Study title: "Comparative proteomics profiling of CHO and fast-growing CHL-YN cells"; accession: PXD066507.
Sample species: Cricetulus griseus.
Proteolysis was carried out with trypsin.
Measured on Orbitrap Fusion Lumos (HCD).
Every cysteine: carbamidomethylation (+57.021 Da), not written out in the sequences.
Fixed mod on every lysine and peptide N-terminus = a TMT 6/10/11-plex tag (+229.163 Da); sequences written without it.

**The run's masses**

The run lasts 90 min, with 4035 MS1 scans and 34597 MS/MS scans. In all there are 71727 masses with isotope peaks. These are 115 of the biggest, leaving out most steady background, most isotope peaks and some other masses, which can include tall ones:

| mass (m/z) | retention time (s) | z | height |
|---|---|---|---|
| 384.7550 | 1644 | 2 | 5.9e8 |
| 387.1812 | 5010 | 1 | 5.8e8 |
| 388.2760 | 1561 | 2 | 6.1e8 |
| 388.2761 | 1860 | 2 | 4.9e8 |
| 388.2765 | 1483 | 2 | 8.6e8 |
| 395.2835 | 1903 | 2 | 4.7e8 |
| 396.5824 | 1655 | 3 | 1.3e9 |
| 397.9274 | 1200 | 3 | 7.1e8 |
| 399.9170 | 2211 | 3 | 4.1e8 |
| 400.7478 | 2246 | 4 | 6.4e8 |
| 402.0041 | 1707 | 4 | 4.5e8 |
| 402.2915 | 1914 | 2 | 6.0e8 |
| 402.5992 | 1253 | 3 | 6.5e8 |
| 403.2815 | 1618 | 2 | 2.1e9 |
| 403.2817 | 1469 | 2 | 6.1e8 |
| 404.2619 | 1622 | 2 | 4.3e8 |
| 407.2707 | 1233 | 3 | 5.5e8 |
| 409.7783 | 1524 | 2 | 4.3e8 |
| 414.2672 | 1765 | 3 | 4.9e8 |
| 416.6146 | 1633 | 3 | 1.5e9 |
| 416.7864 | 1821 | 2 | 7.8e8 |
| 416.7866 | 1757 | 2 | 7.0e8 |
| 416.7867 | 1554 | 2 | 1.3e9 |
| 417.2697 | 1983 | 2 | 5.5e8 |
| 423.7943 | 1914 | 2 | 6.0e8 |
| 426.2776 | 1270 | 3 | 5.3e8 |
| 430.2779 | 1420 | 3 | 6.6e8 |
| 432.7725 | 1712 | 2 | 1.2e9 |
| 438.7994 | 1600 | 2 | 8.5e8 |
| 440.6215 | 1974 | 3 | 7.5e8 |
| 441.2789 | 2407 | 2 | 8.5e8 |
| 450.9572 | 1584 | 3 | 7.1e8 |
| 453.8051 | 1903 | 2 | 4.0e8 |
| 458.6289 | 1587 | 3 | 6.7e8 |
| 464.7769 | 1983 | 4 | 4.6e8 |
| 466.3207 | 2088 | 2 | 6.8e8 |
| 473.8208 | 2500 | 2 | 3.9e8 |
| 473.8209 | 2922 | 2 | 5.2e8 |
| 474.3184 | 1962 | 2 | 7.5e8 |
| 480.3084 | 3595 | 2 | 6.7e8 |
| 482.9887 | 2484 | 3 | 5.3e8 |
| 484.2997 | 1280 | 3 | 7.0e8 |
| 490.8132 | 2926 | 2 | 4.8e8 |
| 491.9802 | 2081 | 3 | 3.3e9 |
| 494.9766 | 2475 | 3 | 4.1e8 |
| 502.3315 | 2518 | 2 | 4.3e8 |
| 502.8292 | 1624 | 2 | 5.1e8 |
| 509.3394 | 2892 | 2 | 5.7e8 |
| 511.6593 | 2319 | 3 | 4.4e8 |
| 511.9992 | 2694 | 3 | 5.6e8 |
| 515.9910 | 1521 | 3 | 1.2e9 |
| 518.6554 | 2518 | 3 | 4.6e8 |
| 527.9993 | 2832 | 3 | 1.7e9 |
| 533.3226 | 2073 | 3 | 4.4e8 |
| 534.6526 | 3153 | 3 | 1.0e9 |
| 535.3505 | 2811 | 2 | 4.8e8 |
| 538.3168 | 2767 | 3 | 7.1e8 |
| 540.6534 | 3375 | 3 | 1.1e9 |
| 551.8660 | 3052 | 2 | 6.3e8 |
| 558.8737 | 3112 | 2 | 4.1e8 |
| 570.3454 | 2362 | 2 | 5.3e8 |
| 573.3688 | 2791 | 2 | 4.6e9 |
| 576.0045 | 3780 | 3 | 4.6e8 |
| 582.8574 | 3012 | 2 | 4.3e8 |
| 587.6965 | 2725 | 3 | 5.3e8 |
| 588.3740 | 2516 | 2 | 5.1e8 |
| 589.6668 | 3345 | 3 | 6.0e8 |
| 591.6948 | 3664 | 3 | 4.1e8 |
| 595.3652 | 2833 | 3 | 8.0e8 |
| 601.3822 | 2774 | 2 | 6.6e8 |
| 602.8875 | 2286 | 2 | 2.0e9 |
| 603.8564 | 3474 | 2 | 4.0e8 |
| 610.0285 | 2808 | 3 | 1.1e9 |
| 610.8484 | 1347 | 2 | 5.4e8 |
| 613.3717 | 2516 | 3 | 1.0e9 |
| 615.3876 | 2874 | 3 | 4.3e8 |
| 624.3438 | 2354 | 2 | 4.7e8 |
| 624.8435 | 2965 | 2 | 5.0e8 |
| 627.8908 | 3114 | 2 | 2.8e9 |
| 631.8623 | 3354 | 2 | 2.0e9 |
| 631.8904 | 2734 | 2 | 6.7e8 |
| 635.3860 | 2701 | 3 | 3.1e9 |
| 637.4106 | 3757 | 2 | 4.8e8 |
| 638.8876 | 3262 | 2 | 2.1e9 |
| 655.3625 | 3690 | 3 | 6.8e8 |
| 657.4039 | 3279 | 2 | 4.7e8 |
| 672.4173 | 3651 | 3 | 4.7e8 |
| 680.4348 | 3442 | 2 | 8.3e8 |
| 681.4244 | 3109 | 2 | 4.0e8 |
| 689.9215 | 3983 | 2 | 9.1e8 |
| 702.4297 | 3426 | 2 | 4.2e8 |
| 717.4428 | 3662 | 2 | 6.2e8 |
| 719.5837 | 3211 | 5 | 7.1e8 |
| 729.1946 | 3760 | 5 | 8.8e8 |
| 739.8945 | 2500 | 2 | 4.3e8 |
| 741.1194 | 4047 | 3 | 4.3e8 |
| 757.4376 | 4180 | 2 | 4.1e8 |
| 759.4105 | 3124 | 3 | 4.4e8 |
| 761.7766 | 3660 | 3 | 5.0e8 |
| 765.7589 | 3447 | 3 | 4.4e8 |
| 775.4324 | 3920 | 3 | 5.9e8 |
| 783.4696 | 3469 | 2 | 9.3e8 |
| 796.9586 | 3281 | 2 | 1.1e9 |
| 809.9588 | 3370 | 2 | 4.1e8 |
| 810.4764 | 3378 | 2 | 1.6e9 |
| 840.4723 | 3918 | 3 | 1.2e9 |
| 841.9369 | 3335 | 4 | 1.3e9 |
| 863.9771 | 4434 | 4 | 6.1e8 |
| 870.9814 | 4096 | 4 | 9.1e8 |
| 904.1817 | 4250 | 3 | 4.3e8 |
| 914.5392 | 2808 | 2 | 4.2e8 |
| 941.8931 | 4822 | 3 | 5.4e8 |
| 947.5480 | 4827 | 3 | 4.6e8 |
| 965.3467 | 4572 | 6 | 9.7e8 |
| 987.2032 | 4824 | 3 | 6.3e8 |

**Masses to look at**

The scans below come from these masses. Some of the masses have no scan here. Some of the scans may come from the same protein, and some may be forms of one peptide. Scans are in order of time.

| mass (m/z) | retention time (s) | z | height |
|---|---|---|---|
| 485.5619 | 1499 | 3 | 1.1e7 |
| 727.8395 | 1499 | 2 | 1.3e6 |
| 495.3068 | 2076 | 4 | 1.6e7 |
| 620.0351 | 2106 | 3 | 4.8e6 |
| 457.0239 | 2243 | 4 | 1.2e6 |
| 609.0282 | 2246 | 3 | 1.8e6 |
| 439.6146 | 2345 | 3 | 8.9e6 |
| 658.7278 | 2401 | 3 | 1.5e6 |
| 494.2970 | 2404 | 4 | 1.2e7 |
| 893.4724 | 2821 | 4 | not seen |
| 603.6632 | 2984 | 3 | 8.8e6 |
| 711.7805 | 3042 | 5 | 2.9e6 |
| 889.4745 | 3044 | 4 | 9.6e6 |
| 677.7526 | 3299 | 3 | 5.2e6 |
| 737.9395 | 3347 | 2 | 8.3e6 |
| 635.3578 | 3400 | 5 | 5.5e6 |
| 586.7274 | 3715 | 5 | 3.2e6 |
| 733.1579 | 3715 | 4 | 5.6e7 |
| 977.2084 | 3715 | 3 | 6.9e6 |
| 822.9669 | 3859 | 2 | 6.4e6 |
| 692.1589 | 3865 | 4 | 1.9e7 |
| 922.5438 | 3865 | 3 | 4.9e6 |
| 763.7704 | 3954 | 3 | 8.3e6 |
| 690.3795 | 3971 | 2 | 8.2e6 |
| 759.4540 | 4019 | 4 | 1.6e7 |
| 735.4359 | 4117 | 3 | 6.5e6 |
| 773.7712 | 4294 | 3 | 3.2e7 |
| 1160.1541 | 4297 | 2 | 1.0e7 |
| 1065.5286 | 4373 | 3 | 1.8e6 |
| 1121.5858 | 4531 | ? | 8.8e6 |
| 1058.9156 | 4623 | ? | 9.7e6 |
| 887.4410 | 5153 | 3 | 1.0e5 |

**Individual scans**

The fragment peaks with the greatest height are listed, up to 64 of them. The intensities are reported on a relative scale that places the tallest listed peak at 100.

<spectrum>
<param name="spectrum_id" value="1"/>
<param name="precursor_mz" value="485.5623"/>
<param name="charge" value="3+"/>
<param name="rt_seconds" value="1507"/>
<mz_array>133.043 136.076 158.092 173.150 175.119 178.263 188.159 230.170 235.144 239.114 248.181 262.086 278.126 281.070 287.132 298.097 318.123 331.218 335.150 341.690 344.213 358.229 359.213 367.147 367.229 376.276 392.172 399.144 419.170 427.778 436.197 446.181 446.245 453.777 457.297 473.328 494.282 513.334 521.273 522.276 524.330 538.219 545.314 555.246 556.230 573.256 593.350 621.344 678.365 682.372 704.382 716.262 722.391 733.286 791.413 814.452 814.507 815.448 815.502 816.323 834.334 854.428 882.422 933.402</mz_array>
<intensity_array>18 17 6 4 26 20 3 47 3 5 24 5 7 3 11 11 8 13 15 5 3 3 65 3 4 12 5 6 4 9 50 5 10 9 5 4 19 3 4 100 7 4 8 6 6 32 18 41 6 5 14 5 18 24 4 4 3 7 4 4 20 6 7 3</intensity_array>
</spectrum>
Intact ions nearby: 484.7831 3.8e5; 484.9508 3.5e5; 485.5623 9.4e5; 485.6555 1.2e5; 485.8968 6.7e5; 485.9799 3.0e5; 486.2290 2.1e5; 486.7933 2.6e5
Rank 1: EYVTCHTCR (0.99)
Source protein: Eukaryotic translation initiation factor 2 subunit 2 (Eif2s2, A0A8C2QCM5)
Assignments:
133.043	imm. C(cam)
136.076	imm. Y
158.092	y1-17
175.119	y1
230.170	intact tag
239.114	int. HT
262.086	int. TC
278.126	y4-18^2
287.132	y4^2
298.097	int. CH
318.123	y2-17
331.218	a1
335.150	y2
359.213	b1
367.147	y5^2
399.144	int. TCH
419.170	y3-17
436.197	y3
494.282	a2
522.276	b2
555.246	y4-18
556.230	y4-17
573.256	y4
593.350	a3
621.344	b3
704.382	b4-18
716.262	y5-17
722.391	b4
733.286	y5
816.323	y6-18
834.334	y6
854.428	a5
882.422	b5
933.402	y7

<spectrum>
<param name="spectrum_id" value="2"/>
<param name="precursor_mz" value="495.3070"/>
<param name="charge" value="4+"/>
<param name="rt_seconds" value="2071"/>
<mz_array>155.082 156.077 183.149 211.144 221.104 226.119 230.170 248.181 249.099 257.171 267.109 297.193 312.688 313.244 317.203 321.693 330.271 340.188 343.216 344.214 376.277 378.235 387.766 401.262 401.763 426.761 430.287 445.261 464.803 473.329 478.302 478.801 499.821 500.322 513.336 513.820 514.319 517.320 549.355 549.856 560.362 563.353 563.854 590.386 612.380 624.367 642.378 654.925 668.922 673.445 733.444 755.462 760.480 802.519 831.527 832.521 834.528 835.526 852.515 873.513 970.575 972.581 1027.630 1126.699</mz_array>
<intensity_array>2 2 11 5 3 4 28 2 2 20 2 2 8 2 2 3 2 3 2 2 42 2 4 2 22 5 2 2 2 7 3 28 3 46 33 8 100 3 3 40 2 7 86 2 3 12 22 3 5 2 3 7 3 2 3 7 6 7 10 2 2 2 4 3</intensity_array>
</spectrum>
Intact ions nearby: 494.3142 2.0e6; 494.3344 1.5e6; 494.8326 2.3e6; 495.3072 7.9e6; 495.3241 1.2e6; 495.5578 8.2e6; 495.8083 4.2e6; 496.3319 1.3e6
Rank 1: NTKPGAVPIEHK (0.99)
Source protein: Cell cycle and apoptosis regulator protein 2 isoform X2 (Ccar2, A0A9J7F066)
Assignments:
155.082	int. PG
183.149	int. PI-28
211.144	int. PI
226.119	int. PGA
230.170	intact tag
249.099	int. EH-18
257.171	y2^2
267.109	int. EH
312.688	y3-18^2
321.693	y3^2
340.188	int. PIE
344.214	b1
376.277	y1
378.235	y4^2
401.763	b3^2
426.761	y5^2
445.261	b2
478.801	b5^2
513.336	y2
514.319	b6^2
563.854	b7^2
612.380	b8^2
624.367	y3-18
642.378	y3
668.922	b9^2
733.444	b10^2
755.462	y4
802.519	b3
852.515	y5
1027.630	b6
1126.699	b7

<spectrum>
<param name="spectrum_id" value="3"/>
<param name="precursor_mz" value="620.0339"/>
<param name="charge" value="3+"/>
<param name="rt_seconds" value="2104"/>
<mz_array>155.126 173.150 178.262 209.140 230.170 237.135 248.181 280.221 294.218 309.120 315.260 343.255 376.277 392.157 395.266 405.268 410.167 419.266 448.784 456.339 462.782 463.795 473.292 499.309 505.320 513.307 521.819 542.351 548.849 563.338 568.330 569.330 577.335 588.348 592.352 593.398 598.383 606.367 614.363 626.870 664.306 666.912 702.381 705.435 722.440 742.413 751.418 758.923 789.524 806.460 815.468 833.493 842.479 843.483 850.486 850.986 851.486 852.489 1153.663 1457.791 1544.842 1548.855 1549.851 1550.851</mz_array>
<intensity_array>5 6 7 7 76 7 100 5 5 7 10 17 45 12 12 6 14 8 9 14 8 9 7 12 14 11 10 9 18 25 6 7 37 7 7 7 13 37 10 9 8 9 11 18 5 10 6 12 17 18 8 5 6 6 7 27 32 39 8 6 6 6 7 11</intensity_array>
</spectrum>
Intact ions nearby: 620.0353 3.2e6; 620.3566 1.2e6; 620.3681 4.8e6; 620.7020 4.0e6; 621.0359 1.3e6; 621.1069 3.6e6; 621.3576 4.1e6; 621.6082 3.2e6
Rank 1: KYSSTQVTEK (0.99)
Source protein: B-cell receptor-associated protein (Bcap29, G3I7S8)
Assignments:
230.170	intact tag
294.218	b1^2
376.277	y1
419.266	b3^2
462.782	b4^2
505.320	y2
513.307	b5^2
568.330	b6-18^2
577.335	b6^2
606.367	y3
614.363	parent-17^3
626.870	b7^2
705.435	y4
833.493	y5
1153.663	b6

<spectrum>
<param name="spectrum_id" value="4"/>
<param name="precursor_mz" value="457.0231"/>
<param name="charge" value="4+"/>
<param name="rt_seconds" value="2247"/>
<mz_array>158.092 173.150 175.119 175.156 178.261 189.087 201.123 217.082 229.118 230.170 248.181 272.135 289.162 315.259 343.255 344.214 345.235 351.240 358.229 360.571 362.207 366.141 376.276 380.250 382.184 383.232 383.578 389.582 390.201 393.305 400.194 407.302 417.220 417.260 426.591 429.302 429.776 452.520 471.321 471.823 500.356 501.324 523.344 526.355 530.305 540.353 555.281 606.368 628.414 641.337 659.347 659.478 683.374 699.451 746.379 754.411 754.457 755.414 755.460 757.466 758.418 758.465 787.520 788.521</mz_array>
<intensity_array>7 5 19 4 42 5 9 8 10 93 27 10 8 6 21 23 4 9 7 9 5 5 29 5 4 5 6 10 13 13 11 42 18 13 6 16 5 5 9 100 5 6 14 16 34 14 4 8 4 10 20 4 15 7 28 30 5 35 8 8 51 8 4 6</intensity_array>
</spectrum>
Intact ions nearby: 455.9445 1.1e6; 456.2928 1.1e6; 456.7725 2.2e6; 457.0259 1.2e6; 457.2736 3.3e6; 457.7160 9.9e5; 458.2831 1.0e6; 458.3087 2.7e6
Rank 1: LLKEHSELQNR (0.99)
Source protein: B-cell receptor-associated protein (Bcap29, G3I7S8)
Assignments:
158.092	y1-17
175.119	y1
230.170	intact tag
272.135	y2-17
289.162	y2
315.259	a1
343.255	b1
360.571	b5^3
389.582	b6^3
400.194	y3-17
407.302	b3^2
417.220	y3
452.520	parent-18^4
471.823	b4^2
530.305	y4
540.353	b5^2
641.337	y5-18
659.347	y5
746.379	y6

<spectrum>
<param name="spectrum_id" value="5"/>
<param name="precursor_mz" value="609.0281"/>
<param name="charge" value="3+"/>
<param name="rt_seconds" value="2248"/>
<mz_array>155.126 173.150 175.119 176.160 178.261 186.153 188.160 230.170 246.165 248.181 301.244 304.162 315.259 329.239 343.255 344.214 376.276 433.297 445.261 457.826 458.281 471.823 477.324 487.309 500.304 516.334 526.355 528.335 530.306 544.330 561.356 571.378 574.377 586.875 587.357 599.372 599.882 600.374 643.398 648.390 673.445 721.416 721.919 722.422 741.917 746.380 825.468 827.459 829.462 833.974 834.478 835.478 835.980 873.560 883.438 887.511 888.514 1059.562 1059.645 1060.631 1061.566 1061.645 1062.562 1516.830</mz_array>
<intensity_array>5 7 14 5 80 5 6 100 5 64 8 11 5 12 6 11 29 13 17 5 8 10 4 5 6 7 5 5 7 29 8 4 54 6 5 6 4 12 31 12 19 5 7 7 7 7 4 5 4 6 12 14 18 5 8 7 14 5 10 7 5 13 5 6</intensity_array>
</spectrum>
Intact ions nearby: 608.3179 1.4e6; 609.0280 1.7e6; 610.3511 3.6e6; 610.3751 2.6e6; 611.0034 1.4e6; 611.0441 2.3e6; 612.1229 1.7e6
Same neutral mass as scan 4, in a different charge state and at about the same time. The peaks in common include scan 4's b1, b4^2, y1, y4 and y6.
Rank 1: LLKEHSELQNR (0.90)
Source protein: B-cell receptor-associated protein (Bcap29, G3I7S8)
Assignments:
175.119	y1
230.170	intact tag
315.259	a1
343.255	b1
471.823	b4^2
530.306	y4
648.390	b7^2
741.917	y10^2
746.380	y6
883.438	y7
Likely interfering peptide: NTVVPTK (2+), giving y1 376.276, b2 445.261, y2 477.324, b3 544.330, y3 574.377, b4 643.398, y4 673.445, y6 873.560

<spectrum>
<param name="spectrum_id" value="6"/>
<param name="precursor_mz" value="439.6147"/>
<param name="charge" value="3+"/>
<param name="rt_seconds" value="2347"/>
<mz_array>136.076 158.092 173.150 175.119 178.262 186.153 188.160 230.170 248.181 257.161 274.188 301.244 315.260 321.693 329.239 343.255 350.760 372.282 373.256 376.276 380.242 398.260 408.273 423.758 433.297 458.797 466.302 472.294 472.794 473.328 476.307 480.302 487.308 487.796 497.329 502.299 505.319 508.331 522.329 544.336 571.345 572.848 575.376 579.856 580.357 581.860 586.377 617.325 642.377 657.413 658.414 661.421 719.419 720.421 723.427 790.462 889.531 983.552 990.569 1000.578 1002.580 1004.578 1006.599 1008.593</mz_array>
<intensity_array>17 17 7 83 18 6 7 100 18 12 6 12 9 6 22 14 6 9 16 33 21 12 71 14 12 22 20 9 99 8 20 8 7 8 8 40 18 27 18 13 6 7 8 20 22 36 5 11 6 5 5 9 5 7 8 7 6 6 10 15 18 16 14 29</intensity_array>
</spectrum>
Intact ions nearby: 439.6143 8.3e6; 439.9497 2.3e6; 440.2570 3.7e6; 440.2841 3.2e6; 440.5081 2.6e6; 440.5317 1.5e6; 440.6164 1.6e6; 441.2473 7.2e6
Rank 1: LKDEVVR (0.99)
Source protein: Structural maintenance of chromosomes protein (Smc1a, G3H7U2)
Assignments:
158.092	y1-17
175.119	y1
230.170	intact tag
257.161	y2-17
274.188	y2
315.260	a1
343.255	b1
350.760	b2^2
373.256	y3
408.273	b3^2
472.794	b4^2
487.796	y6^2
502.299	y4
522.329	b5^2
617.325	y5

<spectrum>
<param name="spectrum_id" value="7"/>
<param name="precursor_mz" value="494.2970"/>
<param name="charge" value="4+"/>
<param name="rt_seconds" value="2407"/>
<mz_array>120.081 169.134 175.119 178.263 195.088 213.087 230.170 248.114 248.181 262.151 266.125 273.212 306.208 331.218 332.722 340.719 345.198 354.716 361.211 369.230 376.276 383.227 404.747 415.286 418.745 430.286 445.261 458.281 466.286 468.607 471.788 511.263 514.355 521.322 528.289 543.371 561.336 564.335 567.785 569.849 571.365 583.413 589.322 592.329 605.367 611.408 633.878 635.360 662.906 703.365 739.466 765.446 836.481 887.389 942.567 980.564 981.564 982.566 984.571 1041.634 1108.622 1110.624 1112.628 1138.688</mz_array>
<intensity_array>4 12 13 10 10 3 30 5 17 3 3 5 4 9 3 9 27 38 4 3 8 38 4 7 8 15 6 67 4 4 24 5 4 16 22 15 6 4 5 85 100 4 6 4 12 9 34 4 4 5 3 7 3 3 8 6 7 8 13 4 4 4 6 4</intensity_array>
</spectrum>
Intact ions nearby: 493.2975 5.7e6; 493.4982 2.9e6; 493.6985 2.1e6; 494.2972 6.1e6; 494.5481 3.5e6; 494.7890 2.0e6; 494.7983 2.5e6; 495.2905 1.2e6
Rank 1: DLIHGAPVGKPAANR (0.99)
Source protein: Structural maintenance of chromosomes protein (Smc1a, G3H7U2)
Assignments:
175.119	y1
195.088	int. HG
230.170	intact tag
266.125	int. HGA
345.198	b1
354.716	b4^2
383.227	b5^2
415.286	int. GK
418.745	b6^2
430.286	a2
458.281	b2
468.607	y12^3
471.788	y7^2
511.263	y5-17
514.355	int. VGK
521.322	y8^2
528.289	y5
543.371	a3
561.336	y9-17^2
569.849	y9^2
571.365	b3
605.367	y10^2
611.408	int. PVGK
633.878	y11^2
765.446	b5
836.481	b6
942.567	y7
1041.634	y8
1138.688	y9

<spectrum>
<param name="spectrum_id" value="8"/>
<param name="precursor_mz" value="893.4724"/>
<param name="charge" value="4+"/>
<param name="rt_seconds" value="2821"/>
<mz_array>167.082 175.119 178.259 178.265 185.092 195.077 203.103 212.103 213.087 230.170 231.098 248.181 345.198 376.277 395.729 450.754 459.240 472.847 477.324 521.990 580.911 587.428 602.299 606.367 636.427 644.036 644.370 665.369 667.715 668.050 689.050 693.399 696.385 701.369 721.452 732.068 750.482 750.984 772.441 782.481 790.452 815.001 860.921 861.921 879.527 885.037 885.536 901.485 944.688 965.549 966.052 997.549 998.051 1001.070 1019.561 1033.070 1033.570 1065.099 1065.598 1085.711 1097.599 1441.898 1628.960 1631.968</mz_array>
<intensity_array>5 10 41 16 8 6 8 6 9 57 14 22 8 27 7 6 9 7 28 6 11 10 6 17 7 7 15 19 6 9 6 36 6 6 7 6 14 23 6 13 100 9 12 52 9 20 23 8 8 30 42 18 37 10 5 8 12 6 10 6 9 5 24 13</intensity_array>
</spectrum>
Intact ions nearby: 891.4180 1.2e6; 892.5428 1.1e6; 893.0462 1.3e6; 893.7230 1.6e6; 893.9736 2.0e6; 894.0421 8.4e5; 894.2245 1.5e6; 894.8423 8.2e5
Rank 1: KKPFM[+15.9949]LDEEGDAQTEETQPSETK (0.99)
Source protein: Eukaryotic translation initiation factor 2 subunit 2 (Eif2s2, A0A8C2QCM5)
Assignments:
230.170	intact tag
376.277	y1
395.729	y5^2
450.754	y6-18^2
472.847	b2^2
477.324	y2
521.990	b7^3
587.428	b1
606.367	y3
665.369	b11^3
689.050	b12^3
693.399	y4
772.441	y5-18
782.481	b7^2
790.452	y5
901.485	y6-17
944.688	b2
997.549	b11^2
998.051	b11^2 13C
1019.561	y7
1033.070	b12^2
1033.570	b12^2 13C

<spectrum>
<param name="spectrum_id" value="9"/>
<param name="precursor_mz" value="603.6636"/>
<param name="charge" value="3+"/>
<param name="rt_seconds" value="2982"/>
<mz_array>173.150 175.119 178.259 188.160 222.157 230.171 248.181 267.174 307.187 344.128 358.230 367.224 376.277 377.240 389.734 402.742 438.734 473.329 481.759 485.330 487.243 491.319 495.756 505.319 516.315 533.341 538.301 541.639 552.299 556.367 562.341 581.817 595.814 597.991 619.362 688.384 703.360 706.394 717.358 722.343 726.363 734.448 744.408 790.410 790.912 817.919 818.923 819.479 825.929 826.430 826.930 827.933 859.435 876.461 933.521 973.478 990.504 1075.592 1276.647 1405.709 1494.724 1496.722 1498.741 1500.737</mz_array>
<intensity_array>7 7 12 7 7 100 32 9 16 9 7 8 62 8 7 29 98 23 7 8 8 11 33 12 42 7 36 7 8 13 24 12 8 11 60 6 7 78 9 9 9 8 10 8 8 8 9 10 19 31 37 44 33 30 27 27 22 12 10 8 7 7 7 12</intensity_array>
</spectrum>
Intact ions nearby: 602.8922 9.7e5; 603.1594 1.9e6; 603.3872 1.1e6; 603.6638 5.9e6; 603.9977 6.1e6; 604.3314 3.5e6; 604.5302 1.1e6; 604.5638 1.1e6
Rank 1: FRPMDNLSGGEK (0.99)
Source protein: Structural maintenance of chromosomes protein (Smc1a, G3H7U2)
Assignments:
230.171	intact tag
267.174	b2^2
307.187	b3-17^2
344.128	int. PMD
376.277	y1
377.240	b1
438.734	b5^2
487.243	b6-17^2
495.756	b6^2
505.319	y2
516.315	b2-17
533.341	b2
552.299	b7^2
562.341	y3
595.814	b8^2
597.991	parent-17^3
619.362	y4
688.384	y5-18
706.394	y5
717.358	b11^2
744.408	b4-17
819.479	y6
859.435	b5-17
876.461	b5
933.521	y7
973.478	b6-17
990.504	b6
1276.647	y10

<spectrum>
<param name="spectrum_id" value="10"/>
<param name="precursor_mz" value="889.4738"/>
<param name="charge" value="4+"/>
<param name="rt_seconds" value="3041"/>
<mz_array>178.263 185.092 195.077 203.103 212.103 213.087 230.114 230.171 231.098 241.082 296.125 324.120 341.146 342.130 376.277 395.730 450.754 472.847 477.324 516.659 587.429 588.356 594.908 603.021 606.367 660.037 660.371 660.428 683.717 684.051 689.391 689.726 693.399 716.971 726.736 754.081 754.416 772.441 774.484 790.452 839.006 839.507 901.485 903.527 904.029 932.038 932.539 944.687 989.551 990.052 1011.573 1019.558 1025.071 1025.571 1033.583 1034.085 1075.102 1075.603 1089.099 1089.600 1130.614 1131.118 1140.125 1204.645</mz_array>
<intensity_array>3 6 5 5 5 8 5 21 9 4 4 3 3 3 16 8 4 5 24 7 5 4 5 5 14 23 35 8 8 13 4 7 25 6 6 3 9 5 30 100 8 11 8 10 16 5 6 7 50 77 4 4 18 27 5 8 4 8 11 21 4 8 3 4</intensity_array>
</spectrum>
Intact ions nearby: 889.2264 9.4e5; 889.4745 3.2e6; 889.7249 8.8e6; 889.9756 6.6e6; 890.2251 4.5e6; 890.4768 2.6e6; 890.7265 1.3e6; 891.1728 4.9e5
Relative to scan 8, this peptide measures about 15.99 Da lighter. Recurring here: that scan's b2^2, y1, y2, y3, y4, y5, y5^2 and y7. Shifted by that mass, divided by the ion's charge: that scan's b7^2 to 774.484, b7^3 to 516.659, b11^2 to 989.551, b11^3 to 660.037, b12^2 to 1025.071.
Rank 1: KKPFMLDEEGDAQTEETQPSETK (0.99)
Source protein: Eukaryotic translation initiation factor 2 subunit 2 (Eif2s2, A0A8C2QCM5)
Assignments:
185.092	int. PS
203.103	int. TE-28
212.103	int. QT-18
213.087	int. TE-18
230.114	int. QT
230.171	intact tag
231.098	int. TE
376.277	y1
395.730	y5^2
450.754	y6-18^2
472.847	b2^2
477.324	y2
516.659	b7^3
587.429	b1
588.356	y3-18
594.908	b4^2
606.367	y3
660.037	b11^3
660.371	b11^3 13C
660.428	b5^2
683.717	b12^3
684.051	b12^3 13C
693.399	y4
716.971	b6^2
772.441	y5-18
774.484	b7^2
790.452	y5
839.006	b8^2
839.507	b8^2 13C
901.485	y6-17
903.527	b9^2
904.029	b9^2 13C
932.038	b10^2
932.539	b10^2 13C
944.687	b2
989.551	b11^2
990.052	b11^2 13C
1019.558	y7
1025.071	b12^2
1025.571	b12^2 13C
1089.099	b13^2
1089.600	b13^2 13C
1130.614	b14-18^2
1131.118	b14-17^2

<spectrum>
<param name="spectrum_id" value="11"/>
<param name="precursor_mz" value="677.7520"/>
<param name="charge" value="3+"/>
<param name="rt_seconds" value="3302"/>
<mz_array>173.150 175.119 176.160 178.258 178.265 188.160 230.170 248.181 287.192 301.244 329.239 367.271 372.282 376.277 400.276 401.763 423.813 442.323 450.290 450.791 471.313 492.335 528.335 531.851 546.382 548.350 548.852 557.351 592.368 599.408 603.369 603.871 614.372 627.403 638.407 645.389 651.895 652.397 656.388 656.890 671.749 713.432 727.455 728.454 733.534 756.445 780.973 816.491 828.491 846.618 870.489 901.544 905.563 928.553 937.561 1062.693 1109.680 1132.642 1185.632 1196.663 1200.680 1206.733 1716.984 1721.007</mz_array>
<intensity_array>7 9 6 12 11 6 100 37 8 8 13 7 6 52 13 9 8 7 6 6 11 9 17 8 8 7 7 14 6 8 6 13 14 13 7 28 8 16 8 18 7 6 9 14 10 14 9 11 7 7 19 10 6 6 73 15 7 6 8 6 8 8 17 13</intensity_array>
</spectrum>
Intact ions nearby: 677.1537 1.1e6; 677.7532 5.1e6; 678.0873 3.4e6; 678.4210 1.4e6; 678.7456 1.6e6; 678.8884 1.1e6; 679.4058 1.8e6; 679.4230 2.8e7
Rank 1: GLAGVENVSELKK (0.99)
Source protein: Alpha-1,4 glucan phosphorylase (Pygm, A0A9J7JK01)
Assignments:
230.170	intact tag
287.192	b1
367.271	y2^2
372.282	a2
376.277	y1
400.276	b2
423.813	y3^2
471.313	b3
528.335	b4
531.851	y5^2
599.408	a5
627.403	b5
638.407	y7^2
671.749	parent-18^3
728.454	a6
733.534	y2
756.445	b6
780.973	y10^2
816.491	y11^2
828.491	b12^2
846.618	y3
870.489	b7
1062.693	y5
1185.632	b10

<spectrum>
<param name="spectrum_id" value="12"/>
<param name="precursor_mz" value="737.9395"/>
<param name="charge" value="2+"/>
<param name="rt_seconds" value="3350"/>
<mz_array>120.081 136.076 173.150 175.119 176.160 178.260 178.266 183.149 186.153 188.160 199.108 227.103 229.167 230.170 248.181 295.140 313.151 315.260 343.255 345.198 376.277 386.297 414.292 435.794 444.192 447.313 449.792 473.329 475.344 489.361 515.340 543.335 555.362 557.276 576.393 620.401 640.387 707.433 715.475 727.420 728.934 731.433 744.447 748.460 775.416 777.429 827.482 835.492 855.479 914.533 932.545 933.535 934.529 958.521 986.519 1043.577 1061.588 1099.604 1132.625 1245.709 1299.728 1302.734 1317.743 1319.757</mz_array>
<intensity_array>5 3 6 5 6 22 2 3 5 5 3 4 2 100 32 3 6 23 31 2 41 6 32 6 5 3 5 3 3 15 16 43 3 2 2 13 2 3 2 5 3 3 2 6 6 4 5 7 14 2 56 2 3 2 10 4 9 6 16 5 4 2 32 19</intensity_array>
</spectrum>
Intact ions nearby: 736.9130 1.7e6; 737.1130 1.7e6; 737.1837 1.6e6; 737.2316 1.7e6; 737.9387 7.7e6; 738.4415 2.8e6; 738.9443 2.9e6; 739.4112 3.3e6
Rank 1: LAEPSQMLK (0.99)
Source protein: Catenin beta-1 (Ctnnb1, G3H996)
Assignments:
199.108	int. EP-28
227.103	int. EP
230.170	intact tag
295.140	int. PSQ-18
313.151	int. PSQ
315.260	a1
343.255	b1
376.277	y1
386.297	a2
414.292	b2
444.192	int. PSQM
489.361	y2
515.340	a3
543.335	b3
557.276	int. PSQML
620.401	y3
640.387	b4
727.420	b5
728.934	parent-18^2
731.433	y4-17
748.460	y4
827.482	a6
835.492	y5
855.479	b6
914.533	y6-18
932.545	y6
958.521	a7
986.519	b7
1043.577	y7-18
1061.588	y7
1099.604	b8
1132.625	y8

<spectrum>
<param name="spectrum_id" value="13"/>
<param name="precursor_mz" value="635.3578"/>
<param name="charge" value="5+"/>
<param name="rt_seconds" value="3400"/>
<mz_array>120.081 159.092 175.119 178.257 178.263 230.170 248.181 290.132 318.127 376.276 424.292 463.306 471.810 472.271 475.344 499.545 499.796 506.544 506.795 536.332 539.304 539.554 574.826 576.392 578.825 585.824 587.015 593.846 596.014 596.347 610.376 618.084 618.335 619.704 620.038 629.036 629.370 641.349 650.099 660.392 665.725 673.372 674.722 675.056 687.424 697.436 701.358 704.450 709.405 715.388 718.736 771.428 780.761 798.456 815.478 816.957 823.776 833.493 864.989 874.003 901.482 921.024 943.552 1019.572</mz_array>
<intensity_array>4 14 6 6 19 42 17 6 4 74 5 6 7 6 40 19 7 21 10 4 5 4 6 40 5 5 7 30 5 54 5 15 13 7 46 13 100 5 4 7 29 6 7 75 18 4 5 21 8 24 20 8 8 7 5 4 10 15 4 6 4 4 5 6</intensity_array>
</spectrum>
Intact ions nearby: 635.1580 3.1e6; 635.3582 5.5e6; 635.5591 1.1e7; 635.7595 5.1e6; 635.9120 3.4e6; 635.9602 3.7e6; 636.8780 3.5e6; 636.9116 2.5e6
Rank 1: NQLKEDQDKVHMWEQTVK (0.99)
Source protein: Structural maintenance of chromosomes protein (Smc1a, G3H7U2)
Assignments:
159.092	imm. W
230.170	intact tag
290.132	int. MW-28
318.127	int. MW
376.276	y1
471.810	b4^2
472.271	b2
475.344	y2
536.332	b5^2
576.392	y3
593.846	b6^2
596.347	b9^3
629.370	b10^3
675.056	b11^3
687.424	y4-17
704.450	y4
715.388	b8^2
718.736	b12^3
780.761	b13^3
815.478	y5-18
823.776	b14^3
833.493	y5
943.552	b10^2
1019.572	y6

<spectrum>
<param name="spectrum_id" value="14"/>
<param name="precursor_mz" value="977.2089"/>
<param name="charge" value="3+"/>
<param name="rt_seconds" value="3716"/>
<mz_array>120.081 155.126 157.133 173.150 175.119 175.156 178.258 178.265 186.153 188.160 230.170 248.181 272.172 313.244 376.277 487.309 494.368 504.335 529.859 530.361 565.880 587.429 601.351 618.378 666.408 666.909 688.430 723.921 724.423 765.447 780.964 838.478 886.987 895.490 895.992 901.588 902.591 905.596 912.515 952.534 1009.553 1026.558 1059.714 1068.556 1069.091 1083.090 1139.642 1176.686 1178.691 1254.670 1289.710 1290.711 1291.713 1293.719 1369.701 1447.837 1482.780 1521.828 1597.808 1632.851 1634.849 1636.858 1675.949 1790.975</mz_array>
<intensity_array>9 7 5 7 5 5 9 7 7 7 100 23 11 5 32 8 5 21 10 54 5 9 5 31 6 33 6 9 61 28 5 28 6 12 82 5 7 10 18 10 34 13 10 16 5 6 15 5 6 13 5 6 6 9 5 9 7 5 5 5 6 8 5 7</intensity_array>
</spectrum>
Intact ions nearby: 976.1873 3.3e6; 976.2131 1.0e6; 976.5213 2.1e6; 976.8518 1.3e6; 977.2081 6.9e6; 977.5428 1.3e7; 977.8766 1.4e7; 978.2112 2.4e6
Rank 1: KKDASDDLDDLNFFNQK (0.99)
Source protein: Eukaryotic translation initiation factor 2 subunit 2 (Eif2s2, A0A8C2QCM5)
Assignments:
120.081	imm. F
230.170	intact tag
376.277	y1
487.309	y2-17
504.335	y2
530.361	b3^2
565.880	b4^2
587.429	b1
601.351	y3-17
618.378	y3
666.909	b6^2
724.423	b7^2
765.447	y4
780.964	b8^2
838.478	b9^2
886.987	b10-18^2
895.490	y5-17
895.992	b10^2
912.515	y5
952.534	b11^2
1009.553	b12^2
1026.558	y6
1059.714	b3
1083.090	b13^2
1139.642	y7
1254.670	y8
1369.701	y9
1447.837	b7
1482.780	y10
1597.808	y11
1675.949	b9
1790.975	b10

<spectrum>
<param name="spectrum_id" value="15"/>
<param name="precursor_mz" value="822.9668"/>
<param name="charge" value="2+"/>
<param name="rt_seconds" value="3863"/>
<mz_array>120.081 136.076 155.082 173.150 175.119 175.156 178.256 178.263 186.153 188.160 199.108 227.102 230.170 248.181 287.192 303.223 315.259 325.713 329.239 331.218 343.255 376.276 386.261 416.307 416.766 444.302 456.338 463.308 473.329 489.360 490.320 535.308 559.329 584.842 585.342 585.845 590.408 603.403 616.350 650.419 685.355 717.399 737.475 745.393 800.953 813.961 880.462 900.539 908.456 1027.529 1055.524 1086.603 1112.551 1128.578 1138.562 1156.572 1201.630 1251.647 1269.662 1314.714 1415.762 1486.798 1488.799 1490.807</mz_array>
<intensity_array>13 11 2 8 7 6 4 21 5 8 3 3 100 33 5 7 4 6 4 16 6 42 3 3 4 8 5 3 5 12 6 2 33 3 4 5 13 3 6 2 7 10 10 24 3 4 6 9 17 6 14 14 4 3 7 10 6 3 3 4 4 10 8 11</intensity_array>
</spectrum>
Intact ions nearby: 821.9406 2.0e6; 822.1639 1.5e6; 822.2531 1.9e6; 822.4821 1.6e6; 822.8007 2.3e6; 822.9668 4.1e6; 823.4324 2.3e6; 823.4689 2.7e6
Rank 1: TLDGEYFTLK (0.99)
Source protein: Cellular tumor antigen p53 (TP53, O09185)
Assignments:
120.081	imm. F
136.076	imm. Y
230.170	intact tag
303.223	a1
331.218	b1
376.276	y1
416.307	a2
444.302	b2
489.360	y2
559.329	b3
590.408	y3
616.350	b4
717.399	a5
737.475	y4
745.393	b5
813.961	parent-18^2
880.462	a6
900.539	y5
908.456	b6
1027.529	a7
1055.524	b7
1086.603	y7
1128.578	a8
1138.562	b8-18
1156.572	b8
1201.630	y8
1251.647	b9-18
1269.662	b9
1314.714	y9

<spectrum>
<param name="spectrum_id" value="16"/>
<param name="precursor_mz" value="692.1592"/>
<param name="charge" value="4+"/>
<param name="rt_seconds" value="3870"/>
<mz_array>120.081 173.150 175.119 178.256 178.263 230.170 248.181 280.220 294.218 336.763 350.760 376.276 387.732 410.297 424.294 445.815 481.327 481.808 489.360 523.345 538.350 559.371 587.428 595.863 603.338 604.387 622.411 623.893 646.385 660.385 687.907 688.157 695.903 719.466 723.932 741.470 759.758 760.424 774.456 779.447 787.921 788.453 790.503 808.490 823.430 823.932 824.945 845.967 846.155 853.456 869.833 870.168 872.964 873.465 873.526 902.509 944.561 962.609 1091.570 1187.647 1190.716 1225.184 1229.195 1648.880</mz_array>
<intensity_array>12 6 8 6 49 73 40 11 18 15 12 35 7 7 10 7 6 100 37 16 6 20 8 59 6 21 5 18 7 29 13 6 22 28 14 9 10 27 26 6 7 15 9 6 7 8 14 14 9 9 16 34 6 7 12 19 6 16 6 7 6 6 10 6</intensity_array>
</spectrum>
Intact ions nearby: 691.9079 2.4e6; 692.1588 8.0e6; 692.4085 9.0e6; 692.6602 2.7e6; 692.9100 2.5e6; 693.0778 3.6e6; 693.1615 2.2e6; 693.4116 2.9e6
Rank 1: KIFDIDEAEEGVKDLK (0.99)
Source protein: Eukaryotic translation initiation factor 2 subunit 2 (Eif2s2, A0A8C2QCM5)
Assignments:
120.081	imm. F
230.170	intact tag
294.218	b1^2
350.760	b2^2
376.276	y1
424.294	b3^2
481.327	y4^2
481.808	b4^2
489.360	y2
538.350	b5^2
559.371	y6^2
587.428	b1
595.863	b6^2
604.387	y3
623.893	y7^2
660.385	b7^2
687.907	parent-17^4
688.157	parent-17^4 13C
695.903	b8^2
723.932	y9^2
759.758	b14^3
760.424	b9^2
779.447	y10-18^2
788.453	y10^2
824.945	b10^2
845.967	y11^2
853.456	b11^2
902.509	y12^2
962.609	b4
1190.716	b6
1648.880	b10

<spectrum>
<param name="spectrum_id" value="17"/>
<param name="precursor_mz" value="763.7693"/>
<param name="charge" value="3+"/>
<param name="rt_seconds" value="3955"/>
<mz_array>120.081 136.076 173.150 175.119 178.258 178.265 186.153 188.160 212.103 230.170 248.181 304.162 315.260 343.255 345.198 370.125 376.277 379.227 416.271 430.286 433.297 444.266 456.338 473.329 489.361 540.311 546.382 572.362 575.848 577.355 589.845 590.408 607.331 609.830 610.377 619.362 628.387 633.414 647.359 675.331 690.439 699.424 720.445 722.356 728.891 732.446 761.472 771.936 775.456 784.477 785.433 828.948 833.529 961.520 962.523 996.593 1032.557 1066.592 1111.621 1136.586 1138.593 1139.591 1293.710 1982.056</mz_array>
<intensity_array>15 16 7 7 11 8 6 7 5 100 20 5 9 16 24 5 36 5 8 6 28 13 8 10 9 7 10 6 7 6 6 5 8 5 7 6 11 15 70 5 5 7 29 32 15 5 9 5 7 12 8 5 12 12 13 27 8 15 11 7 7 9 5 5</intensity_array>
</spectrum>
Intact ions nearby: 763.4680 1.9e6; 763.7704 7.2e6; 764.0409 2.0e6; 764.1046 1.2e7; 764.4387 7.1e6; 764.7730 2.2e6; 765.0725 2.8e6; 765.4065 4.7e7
Rank 1: DVYDKVDYLSSLGK (0.99)
Source protein: Flotillin (Flot2, G3I7X1)
Assignments:
136.076	imm. Y
230.170	intact tag
345.198	b1
376.277	y1
416.271	a2
433.297	y2
444.266	b2
540.311	b5^2
546.382	y3
572.362	int. DKV
589.845	b6^2
607.331	b3
633.414	y4
647.359	b7^2
720.445	y5
722.356	b4
728.891	b8^2
784.477	y10^2
785.433	b9^2
828.948	b10^2
833.529	y6
996.593	y7
1111.621	y8
1293.710	b7

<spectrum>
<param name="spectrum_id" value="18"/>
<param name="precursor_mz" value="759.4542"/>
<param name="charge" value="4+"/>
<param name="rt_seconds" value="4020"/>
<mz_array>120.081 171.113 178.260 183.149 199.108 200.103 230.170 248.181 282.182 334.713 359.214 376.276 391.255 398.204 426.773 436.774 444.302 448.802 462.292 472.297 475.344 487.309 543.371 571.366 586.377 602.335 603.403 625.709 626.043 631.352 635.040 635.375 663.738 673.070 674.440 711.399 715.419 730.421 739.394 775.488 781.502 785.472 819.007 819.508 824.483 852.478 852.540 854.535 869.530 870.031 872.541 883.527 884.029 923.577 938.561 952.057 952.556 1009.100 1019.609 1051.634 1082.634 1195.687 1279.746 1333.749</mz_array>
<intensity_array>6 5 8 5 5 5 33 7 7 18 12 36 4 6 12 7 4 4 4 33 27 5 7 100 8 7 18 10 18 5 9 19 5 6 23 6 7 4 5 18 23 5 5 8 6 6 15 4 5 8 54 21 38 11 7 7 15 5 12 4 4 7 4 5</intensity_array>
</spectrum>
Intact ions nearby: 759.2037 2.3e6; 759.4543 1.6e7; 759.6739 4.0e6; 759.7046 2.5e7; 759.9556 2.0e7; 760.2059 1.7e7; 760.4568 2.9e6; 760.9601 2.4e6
Rank 1: ELVPIAAQLDKEHLFPTAQVK (0.99)
Source protein: Short-chain specific acyl-CoA dehydrogenase, mitochondrial (Acads, G3HI59)
Assignments:
120.081	imm. F
171.113	int. PT-28
199.108	int. PT
200.103	int. AQ
230.170	intact tag
282.182	int. PIA
359.214	b1
376.276	y1
398.204	int. PTAQ
436.774	y6^2
444.302	a2
472.297	b2
475.344	y2
487.309	int. KE
543.371	a3
571.366	b3
586.377	y3-17
602.335	int. DKE
603.403	y3
635.040	b13^3
635.375	y9^2
674.440	y4
715.419	int. LDKE
739.394	int. DKEH
775.488	y5
781.502	b5
819.007	b11^2
819.508	b11^2 13C
852.540	b6
854.535	y6-18
869.530	y11-18^2
870.031	y11-18^2 13C
872.541	y6
883.527	b12^2
884.029	b12^2 13C
923.577	b7
952.057	b13^2
952.556	b13^2 13C
1019.609	y7
1051.634	b8
1279.746	b10

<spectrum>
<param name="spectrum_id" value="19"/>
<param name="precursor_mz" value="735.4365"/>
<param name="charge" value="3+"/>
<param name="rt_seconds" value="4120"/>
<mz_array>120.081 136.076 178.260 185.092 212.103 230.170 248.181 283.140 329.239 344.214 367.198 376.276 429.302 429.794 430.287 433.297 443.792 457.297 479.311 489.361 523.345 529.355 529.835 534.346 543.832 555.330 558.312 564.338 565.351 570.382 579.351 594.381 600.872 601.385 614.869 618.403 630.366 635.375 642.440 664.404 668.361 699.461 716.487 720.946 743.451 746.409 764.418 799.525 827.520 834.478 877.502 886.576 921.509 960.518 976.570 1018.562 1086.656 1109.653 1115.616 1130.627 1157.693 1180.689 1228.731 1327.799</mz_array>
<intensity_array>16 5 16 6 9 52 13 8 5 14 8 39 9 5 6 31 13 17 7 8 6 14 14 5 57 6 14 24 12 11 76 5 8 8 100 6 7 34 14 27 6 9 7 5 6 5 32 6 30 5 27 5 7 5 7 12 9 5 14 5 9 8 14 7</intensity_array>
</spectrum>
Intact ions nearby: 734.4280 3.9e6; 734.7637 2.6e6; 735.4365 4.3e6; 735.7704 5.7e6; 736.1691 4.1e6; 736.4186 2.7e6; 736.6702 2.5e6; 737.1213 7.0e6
Rank 1: KIGEAEAAVIEAMGK (0.99)
Source protein: Flotillin (Flot2, G3I7X1)
Assignments:
230.170	intact tag
376.276	y1
433.297	y2
443.792	b4^2
479.311	b5^2
543.832	b6^2
564.338	y3
579.351	b7^2
614.869	b8^2
635.375	y4
664.404	b9^2
720.946	b10^2
746.409	y5-18
764.418	y5
877.502	y6
886.576	b4
976.570	y7
1086.656	b6
1157.693	b7
1228.731	b8
1327.799	b9

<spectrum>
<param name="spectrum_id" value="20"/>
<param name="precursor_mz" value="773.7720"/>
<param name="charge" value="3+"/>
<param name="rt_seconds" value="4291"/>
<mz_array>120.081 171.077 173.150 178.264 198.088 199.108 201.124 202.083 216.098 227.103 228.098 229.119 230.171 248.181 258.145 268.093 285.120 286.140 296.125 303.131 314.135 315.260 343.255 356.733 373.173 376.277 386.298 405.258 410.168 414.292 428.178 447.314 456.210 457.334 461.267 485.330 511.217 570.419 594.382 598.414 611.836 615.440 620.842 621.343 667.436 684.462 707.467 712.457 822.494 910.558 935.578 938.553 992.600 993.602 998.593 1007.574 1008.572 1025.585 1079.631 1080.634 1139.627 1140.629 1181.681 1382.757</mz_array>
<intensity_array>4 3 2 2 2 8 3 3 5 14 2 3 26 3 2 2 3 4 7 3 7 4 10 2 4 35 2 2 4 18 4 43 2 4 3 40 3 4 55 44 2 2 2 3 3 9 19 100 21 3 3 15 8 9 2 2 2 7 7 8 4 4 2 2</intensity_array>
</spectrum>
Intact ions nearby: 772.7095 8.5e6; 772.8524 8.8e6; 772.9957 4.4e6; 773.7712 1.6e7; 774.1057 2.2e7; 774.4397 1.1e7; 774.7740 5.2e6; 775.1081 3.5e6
Rank 1: LAALNPESNTSGLDIFAK (0.99)
Source protein: Chloride intracellular channel protein (Clic1, A0A9J7HCK9)
Assignments:
120.081	imm. F
198.088	int. NT-18
199.108	int. PE-28
201.124	int. LD-28
202.083	int. SN
216.098	int. NT
227.103	int. PE
229.119	int. LD
230.171	intact tag
258.145	int. SGL
285.120	int. SNT-18
286.140	int. GLD
296.125	int. PES-18
303.131	int. SNT
314.135	int. PES
315.260	a1
343.255	b1
373.173	int. SGLD
376.277	y1
386.298	a2
414.292	b2
428.178	int. NPES
447.314	y2
457.334	a3
485.330	b3
570.419	a4
594.382	y3
598.414	b4
684.462	a5
707.467	y4
712.457	b5
822.494	y5
910.558	a7
935.578	y6
938.553	b7
992.600	y7
993.602	y7 13C
1007.574	b8-18
1008.572	b8-18 13C
1025.585	b8
1079.631	y8
1080.634	y8 13C
1139.627	b9
1140.629	b9 13C

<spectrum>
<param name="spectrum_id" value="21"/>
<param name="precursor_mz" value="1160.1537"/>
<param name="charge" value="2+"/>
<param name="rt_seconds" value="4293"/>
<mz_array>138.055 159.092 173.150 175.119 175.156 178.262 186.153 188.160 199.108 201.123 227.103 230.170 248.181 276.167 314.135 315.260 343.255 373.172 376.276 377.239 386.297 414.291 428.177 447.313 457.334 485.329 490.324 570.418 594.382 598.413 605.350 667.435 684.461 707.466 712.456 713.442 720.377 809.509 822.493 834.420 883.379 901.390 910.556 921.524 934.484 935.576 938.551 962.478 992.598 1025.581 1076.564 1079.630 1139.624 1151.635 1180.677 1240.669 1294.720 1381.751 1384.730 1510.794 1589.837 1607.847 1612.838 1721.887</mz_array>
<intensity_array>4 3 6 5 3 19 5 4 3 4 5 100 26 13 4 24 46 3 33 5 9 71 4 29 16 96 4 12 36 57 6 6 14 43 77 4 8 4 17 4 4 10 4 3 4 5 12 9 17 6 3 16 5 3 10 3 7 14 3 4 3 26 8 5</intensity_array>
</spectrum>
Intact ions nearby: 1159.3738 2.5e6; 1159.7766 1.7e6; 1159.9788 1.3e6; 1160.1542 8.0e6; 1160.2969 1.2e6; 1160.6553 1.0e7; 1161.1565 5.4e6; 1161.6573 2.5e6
Same neutral mass as scan 20, in a different charge state and at about the same time. Recurring here: scan 20's y1, y2, y3, y4, y5, y6, y7 and y8.
Rank 1: LAALNPESNTSGLDIFAK (0.99)
Source protein: Chloride intracellular channel protein (Clic1, A0A9J7HCK9)
Assignments:
199.108	int. PE-28
227.103	int. PE
230.170	intact tag
314.135	int. PES
315.260	a1
343.255	b1
373.172	int. SGLD
376.276	y1
386.297	a2
414.291	b2
428.177	int. NPES
447.313	y2
457.334	a3
485.329	b3
570.418	a4
594.382	y3
598.413	b4
684.461	a5
707.466	y4
712.456	b5
809.509	b6
822.493	y5
910.556	a7
921.524	b7-17
935.576	y6
938.551	b7
992.598	y7
1025.581	b8
1079.630	y8
1139.624	b9
1151.635	parent-17^2
1180.677	y9
1240.669	b10
1294.720	y10
1381.751	y11
1384.730	b12
1510.794	y12
1589.837	y13-18
1607.847	y13
1612.838	b14
1721.887	y14

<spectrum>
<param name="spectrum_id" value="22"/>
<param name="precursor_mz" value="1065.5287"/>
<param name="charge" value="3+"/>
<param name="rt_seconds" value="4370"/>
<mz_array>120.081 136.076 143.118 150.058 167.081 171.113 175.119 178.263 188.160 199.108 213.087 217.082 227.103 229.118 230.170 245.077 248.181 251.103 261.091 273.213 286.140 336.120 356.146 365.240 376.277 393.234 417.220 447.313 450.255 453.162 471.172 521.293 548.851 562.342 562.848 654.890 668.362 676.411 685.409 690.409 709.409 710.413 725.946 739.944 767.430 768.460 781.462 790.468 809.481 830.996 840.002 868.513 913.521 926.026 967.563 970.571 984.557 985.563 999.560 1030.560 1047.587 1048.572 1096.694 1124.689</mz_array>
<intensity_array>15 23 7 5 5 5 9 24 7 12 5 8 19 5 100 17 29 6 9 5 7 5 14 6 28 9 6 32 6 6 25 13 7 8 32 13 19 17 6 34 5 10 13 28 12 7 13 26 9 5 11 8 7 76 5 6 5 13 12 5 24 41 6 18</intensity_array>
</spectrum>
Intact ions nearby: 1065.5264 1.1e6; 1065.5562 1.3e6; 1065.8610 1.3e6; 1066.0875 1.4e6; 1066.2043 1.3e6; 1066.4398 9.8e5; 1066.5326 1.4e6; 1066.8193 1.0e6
Rank 1: YGAFVKPSAVTVGDFPEEDYGLDEM (0.99)
Source protein: Tubulin-folding cofactor B (Tbcb, A0A9J7GNU9)
Assignments:
120.081	imm. F
136.076	imm. Y
143.118	int. AV-28
150.058	y1
171.113	int. AV
199.108	int. PE-28
217.082	int. ED-28
227.103	int. PE
229.118	int. LD
230.170	intact tag
245.077	int. ED
261.091	y2-18
286.140	int. GLD
336.120	int. DYG
356.146	int. PEE
365.240	a1
393.234	b1
450.255	b2
471.172	int. PEED
521.293	b3
562.848	b6^2
654.890	b8^2
668.362	b4
690.409	b9^2
739.944	b10^2
767.430	b5
781.462	b11-18^2
790.468	b11^2
830.996	b12-18^2
840.002	b12^2
868.513	b13^2
926.026	b14^2
999.560	b15^2
1096.694	a6
1124.689	b6

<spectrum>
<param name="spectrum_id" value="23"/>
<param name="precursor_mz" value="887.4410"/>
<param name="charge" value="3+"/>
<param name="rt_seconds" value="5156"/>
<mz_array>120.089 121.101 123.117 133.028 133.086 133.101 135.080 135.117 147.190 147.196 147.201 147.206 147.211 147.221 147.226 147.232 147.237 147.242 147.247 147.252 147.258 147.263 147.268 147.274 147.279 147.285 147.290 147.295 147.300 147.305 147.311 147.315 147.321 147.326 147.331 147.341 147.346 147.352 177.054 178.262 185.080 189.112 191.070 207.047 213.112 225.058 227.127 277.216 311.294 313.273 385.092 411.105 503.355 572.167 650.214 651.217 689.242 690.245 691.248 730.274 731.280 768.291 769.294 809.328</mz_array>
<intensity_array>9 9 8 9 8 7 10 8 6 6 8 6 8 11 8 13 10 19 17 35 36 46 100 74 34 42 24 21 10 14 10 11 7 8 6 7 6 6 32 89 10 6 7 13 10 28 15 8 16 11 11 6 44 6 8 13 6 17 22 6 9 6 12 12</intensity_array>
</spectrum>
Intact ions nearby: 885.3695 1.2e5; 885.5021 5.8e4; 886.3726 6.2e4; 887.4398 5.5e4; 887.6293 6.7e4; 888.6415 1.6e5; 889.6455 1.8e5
Rank 1: unassigned

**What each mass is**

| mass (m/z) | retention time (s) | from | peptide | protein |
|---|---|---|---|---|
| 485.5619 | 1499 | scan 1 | EYVTCHTCR | Eif2s2 |
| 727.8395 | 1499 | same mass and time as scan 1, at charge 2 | EYVTCHTCR | Eif2s2 |
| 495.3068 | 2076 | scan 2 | NTKPGAVPIEHK | Ccar2 |
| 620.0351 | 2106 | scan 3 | KYSSTQVTEK | Bcap29 |
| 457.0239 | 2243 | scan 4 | LLKEHSELQNR | Bcap29 |
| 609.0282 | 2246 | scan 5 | LLKEHSELQNR | Bcap29 |
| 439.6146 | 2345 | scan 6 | LKDEVVR | Smc1a |
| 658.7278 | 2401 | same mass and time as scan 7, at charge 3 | DLIHGAPVGKPAANR | Smc1a |
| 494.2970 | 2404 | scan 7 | DLIHGAPVGKPAANR | Smc1a |
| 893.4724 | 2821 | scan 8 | KKPFM[+15.9949]LDEEGDAQTEETQPSETK | Eif2s2 |
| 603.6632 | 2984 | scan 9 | FRPMDNLSGGEK | Smc1a |
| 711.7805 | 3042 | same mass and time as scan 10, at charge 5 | KKPFMLDEEGDAQTEETQPSETK | Eif2s2 |
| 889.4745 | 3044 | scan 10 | KKPFMLDEEGDAQTEETQPSETK | Eif2s2 |
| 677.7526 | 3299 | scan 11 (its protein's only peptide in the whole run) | GLAGVENVSELKK | Pygm (rests on one peptide) |
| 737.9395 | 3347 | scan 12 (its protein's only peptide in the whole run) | LAEPSQMLK | Ctnnb1 (rests on one peptide) |
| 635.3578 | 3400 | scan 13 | NQLKEDQDKVHMWEQTVK | Smc1a |
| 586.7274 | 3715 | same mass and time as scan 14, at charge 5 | KKDASDDLDDLNFFNQK | Eif2s2 |
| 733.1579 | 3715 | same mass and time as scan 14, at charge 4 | KKDASDDLDDLNFFNQK | Eif2s2 |
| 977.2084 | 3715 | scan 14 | KKDASDDLDDLNFFNQK | Eif2s2 |
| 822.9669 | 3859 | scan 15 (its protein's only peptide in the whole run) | TLDGEYFTLK | TP53 (rests on one peptide) |
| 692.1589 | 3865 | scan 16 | KIFDIDEAEEGVKDLK | Eif2s2 |
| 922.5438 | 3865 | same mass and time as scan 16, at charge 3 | KIFDIDEAEEGVKDLK | Eif2s2 |
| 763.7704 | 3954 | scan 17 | DVYDKVDYLSSLGK | Flot2 |
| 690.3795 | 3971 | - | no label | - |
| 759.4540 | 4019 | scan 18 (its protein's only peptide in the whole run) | ELVPIAAQLDKEHLFPTAQVK | Acads (rests on one peptide) |
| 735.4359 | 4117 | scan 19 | KIGEAEAAVIEAMGK | Flot2 |
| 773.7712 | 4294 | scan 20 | LAALNPESNTSGLDIFAK | Clic1 |
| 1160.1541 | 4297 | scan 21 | LAALNPESNTSGLDIFAK | Clic1 |
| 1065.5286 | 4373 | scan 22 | YGAFVKPSAVTVGDFPEEDYGLDEM | Tbcb |
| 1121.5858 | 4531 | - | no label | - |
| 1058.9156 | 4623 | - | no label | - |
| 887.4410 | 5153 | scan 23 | no label | - |

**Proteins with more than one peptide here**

- Scans 1, 8, 10, 14 and 16: 4 peptides of Eukaryotic translation initiation factor 2 subunit 2 (Eif2s2, A0A8C2QCM5). These scans cover residues 22-44, 65-81, 89-104 and 279-287 of its 335 residues.
- Scans 3, 4 and 5: 2 peptides of B-cell receptor-associated protein (Bcap29, G3I7S8). These scans cover residues 72-81 and 222-232 of its 241 residues.
- Scans 6, 7, 9 and 13: 4 peptides of Structural maintenance of chromosomes protein (Smc1a, G3H7U2). These scans cover residues 63-77, 212-218, 826-843 and 1122-1133 of its 1233 residues.
- Scans 17 and 19: 2 peptides of Flotillin (Flot2, G3I7X1). These scans cover residues 156-169 and 321-335 of its 428 residues.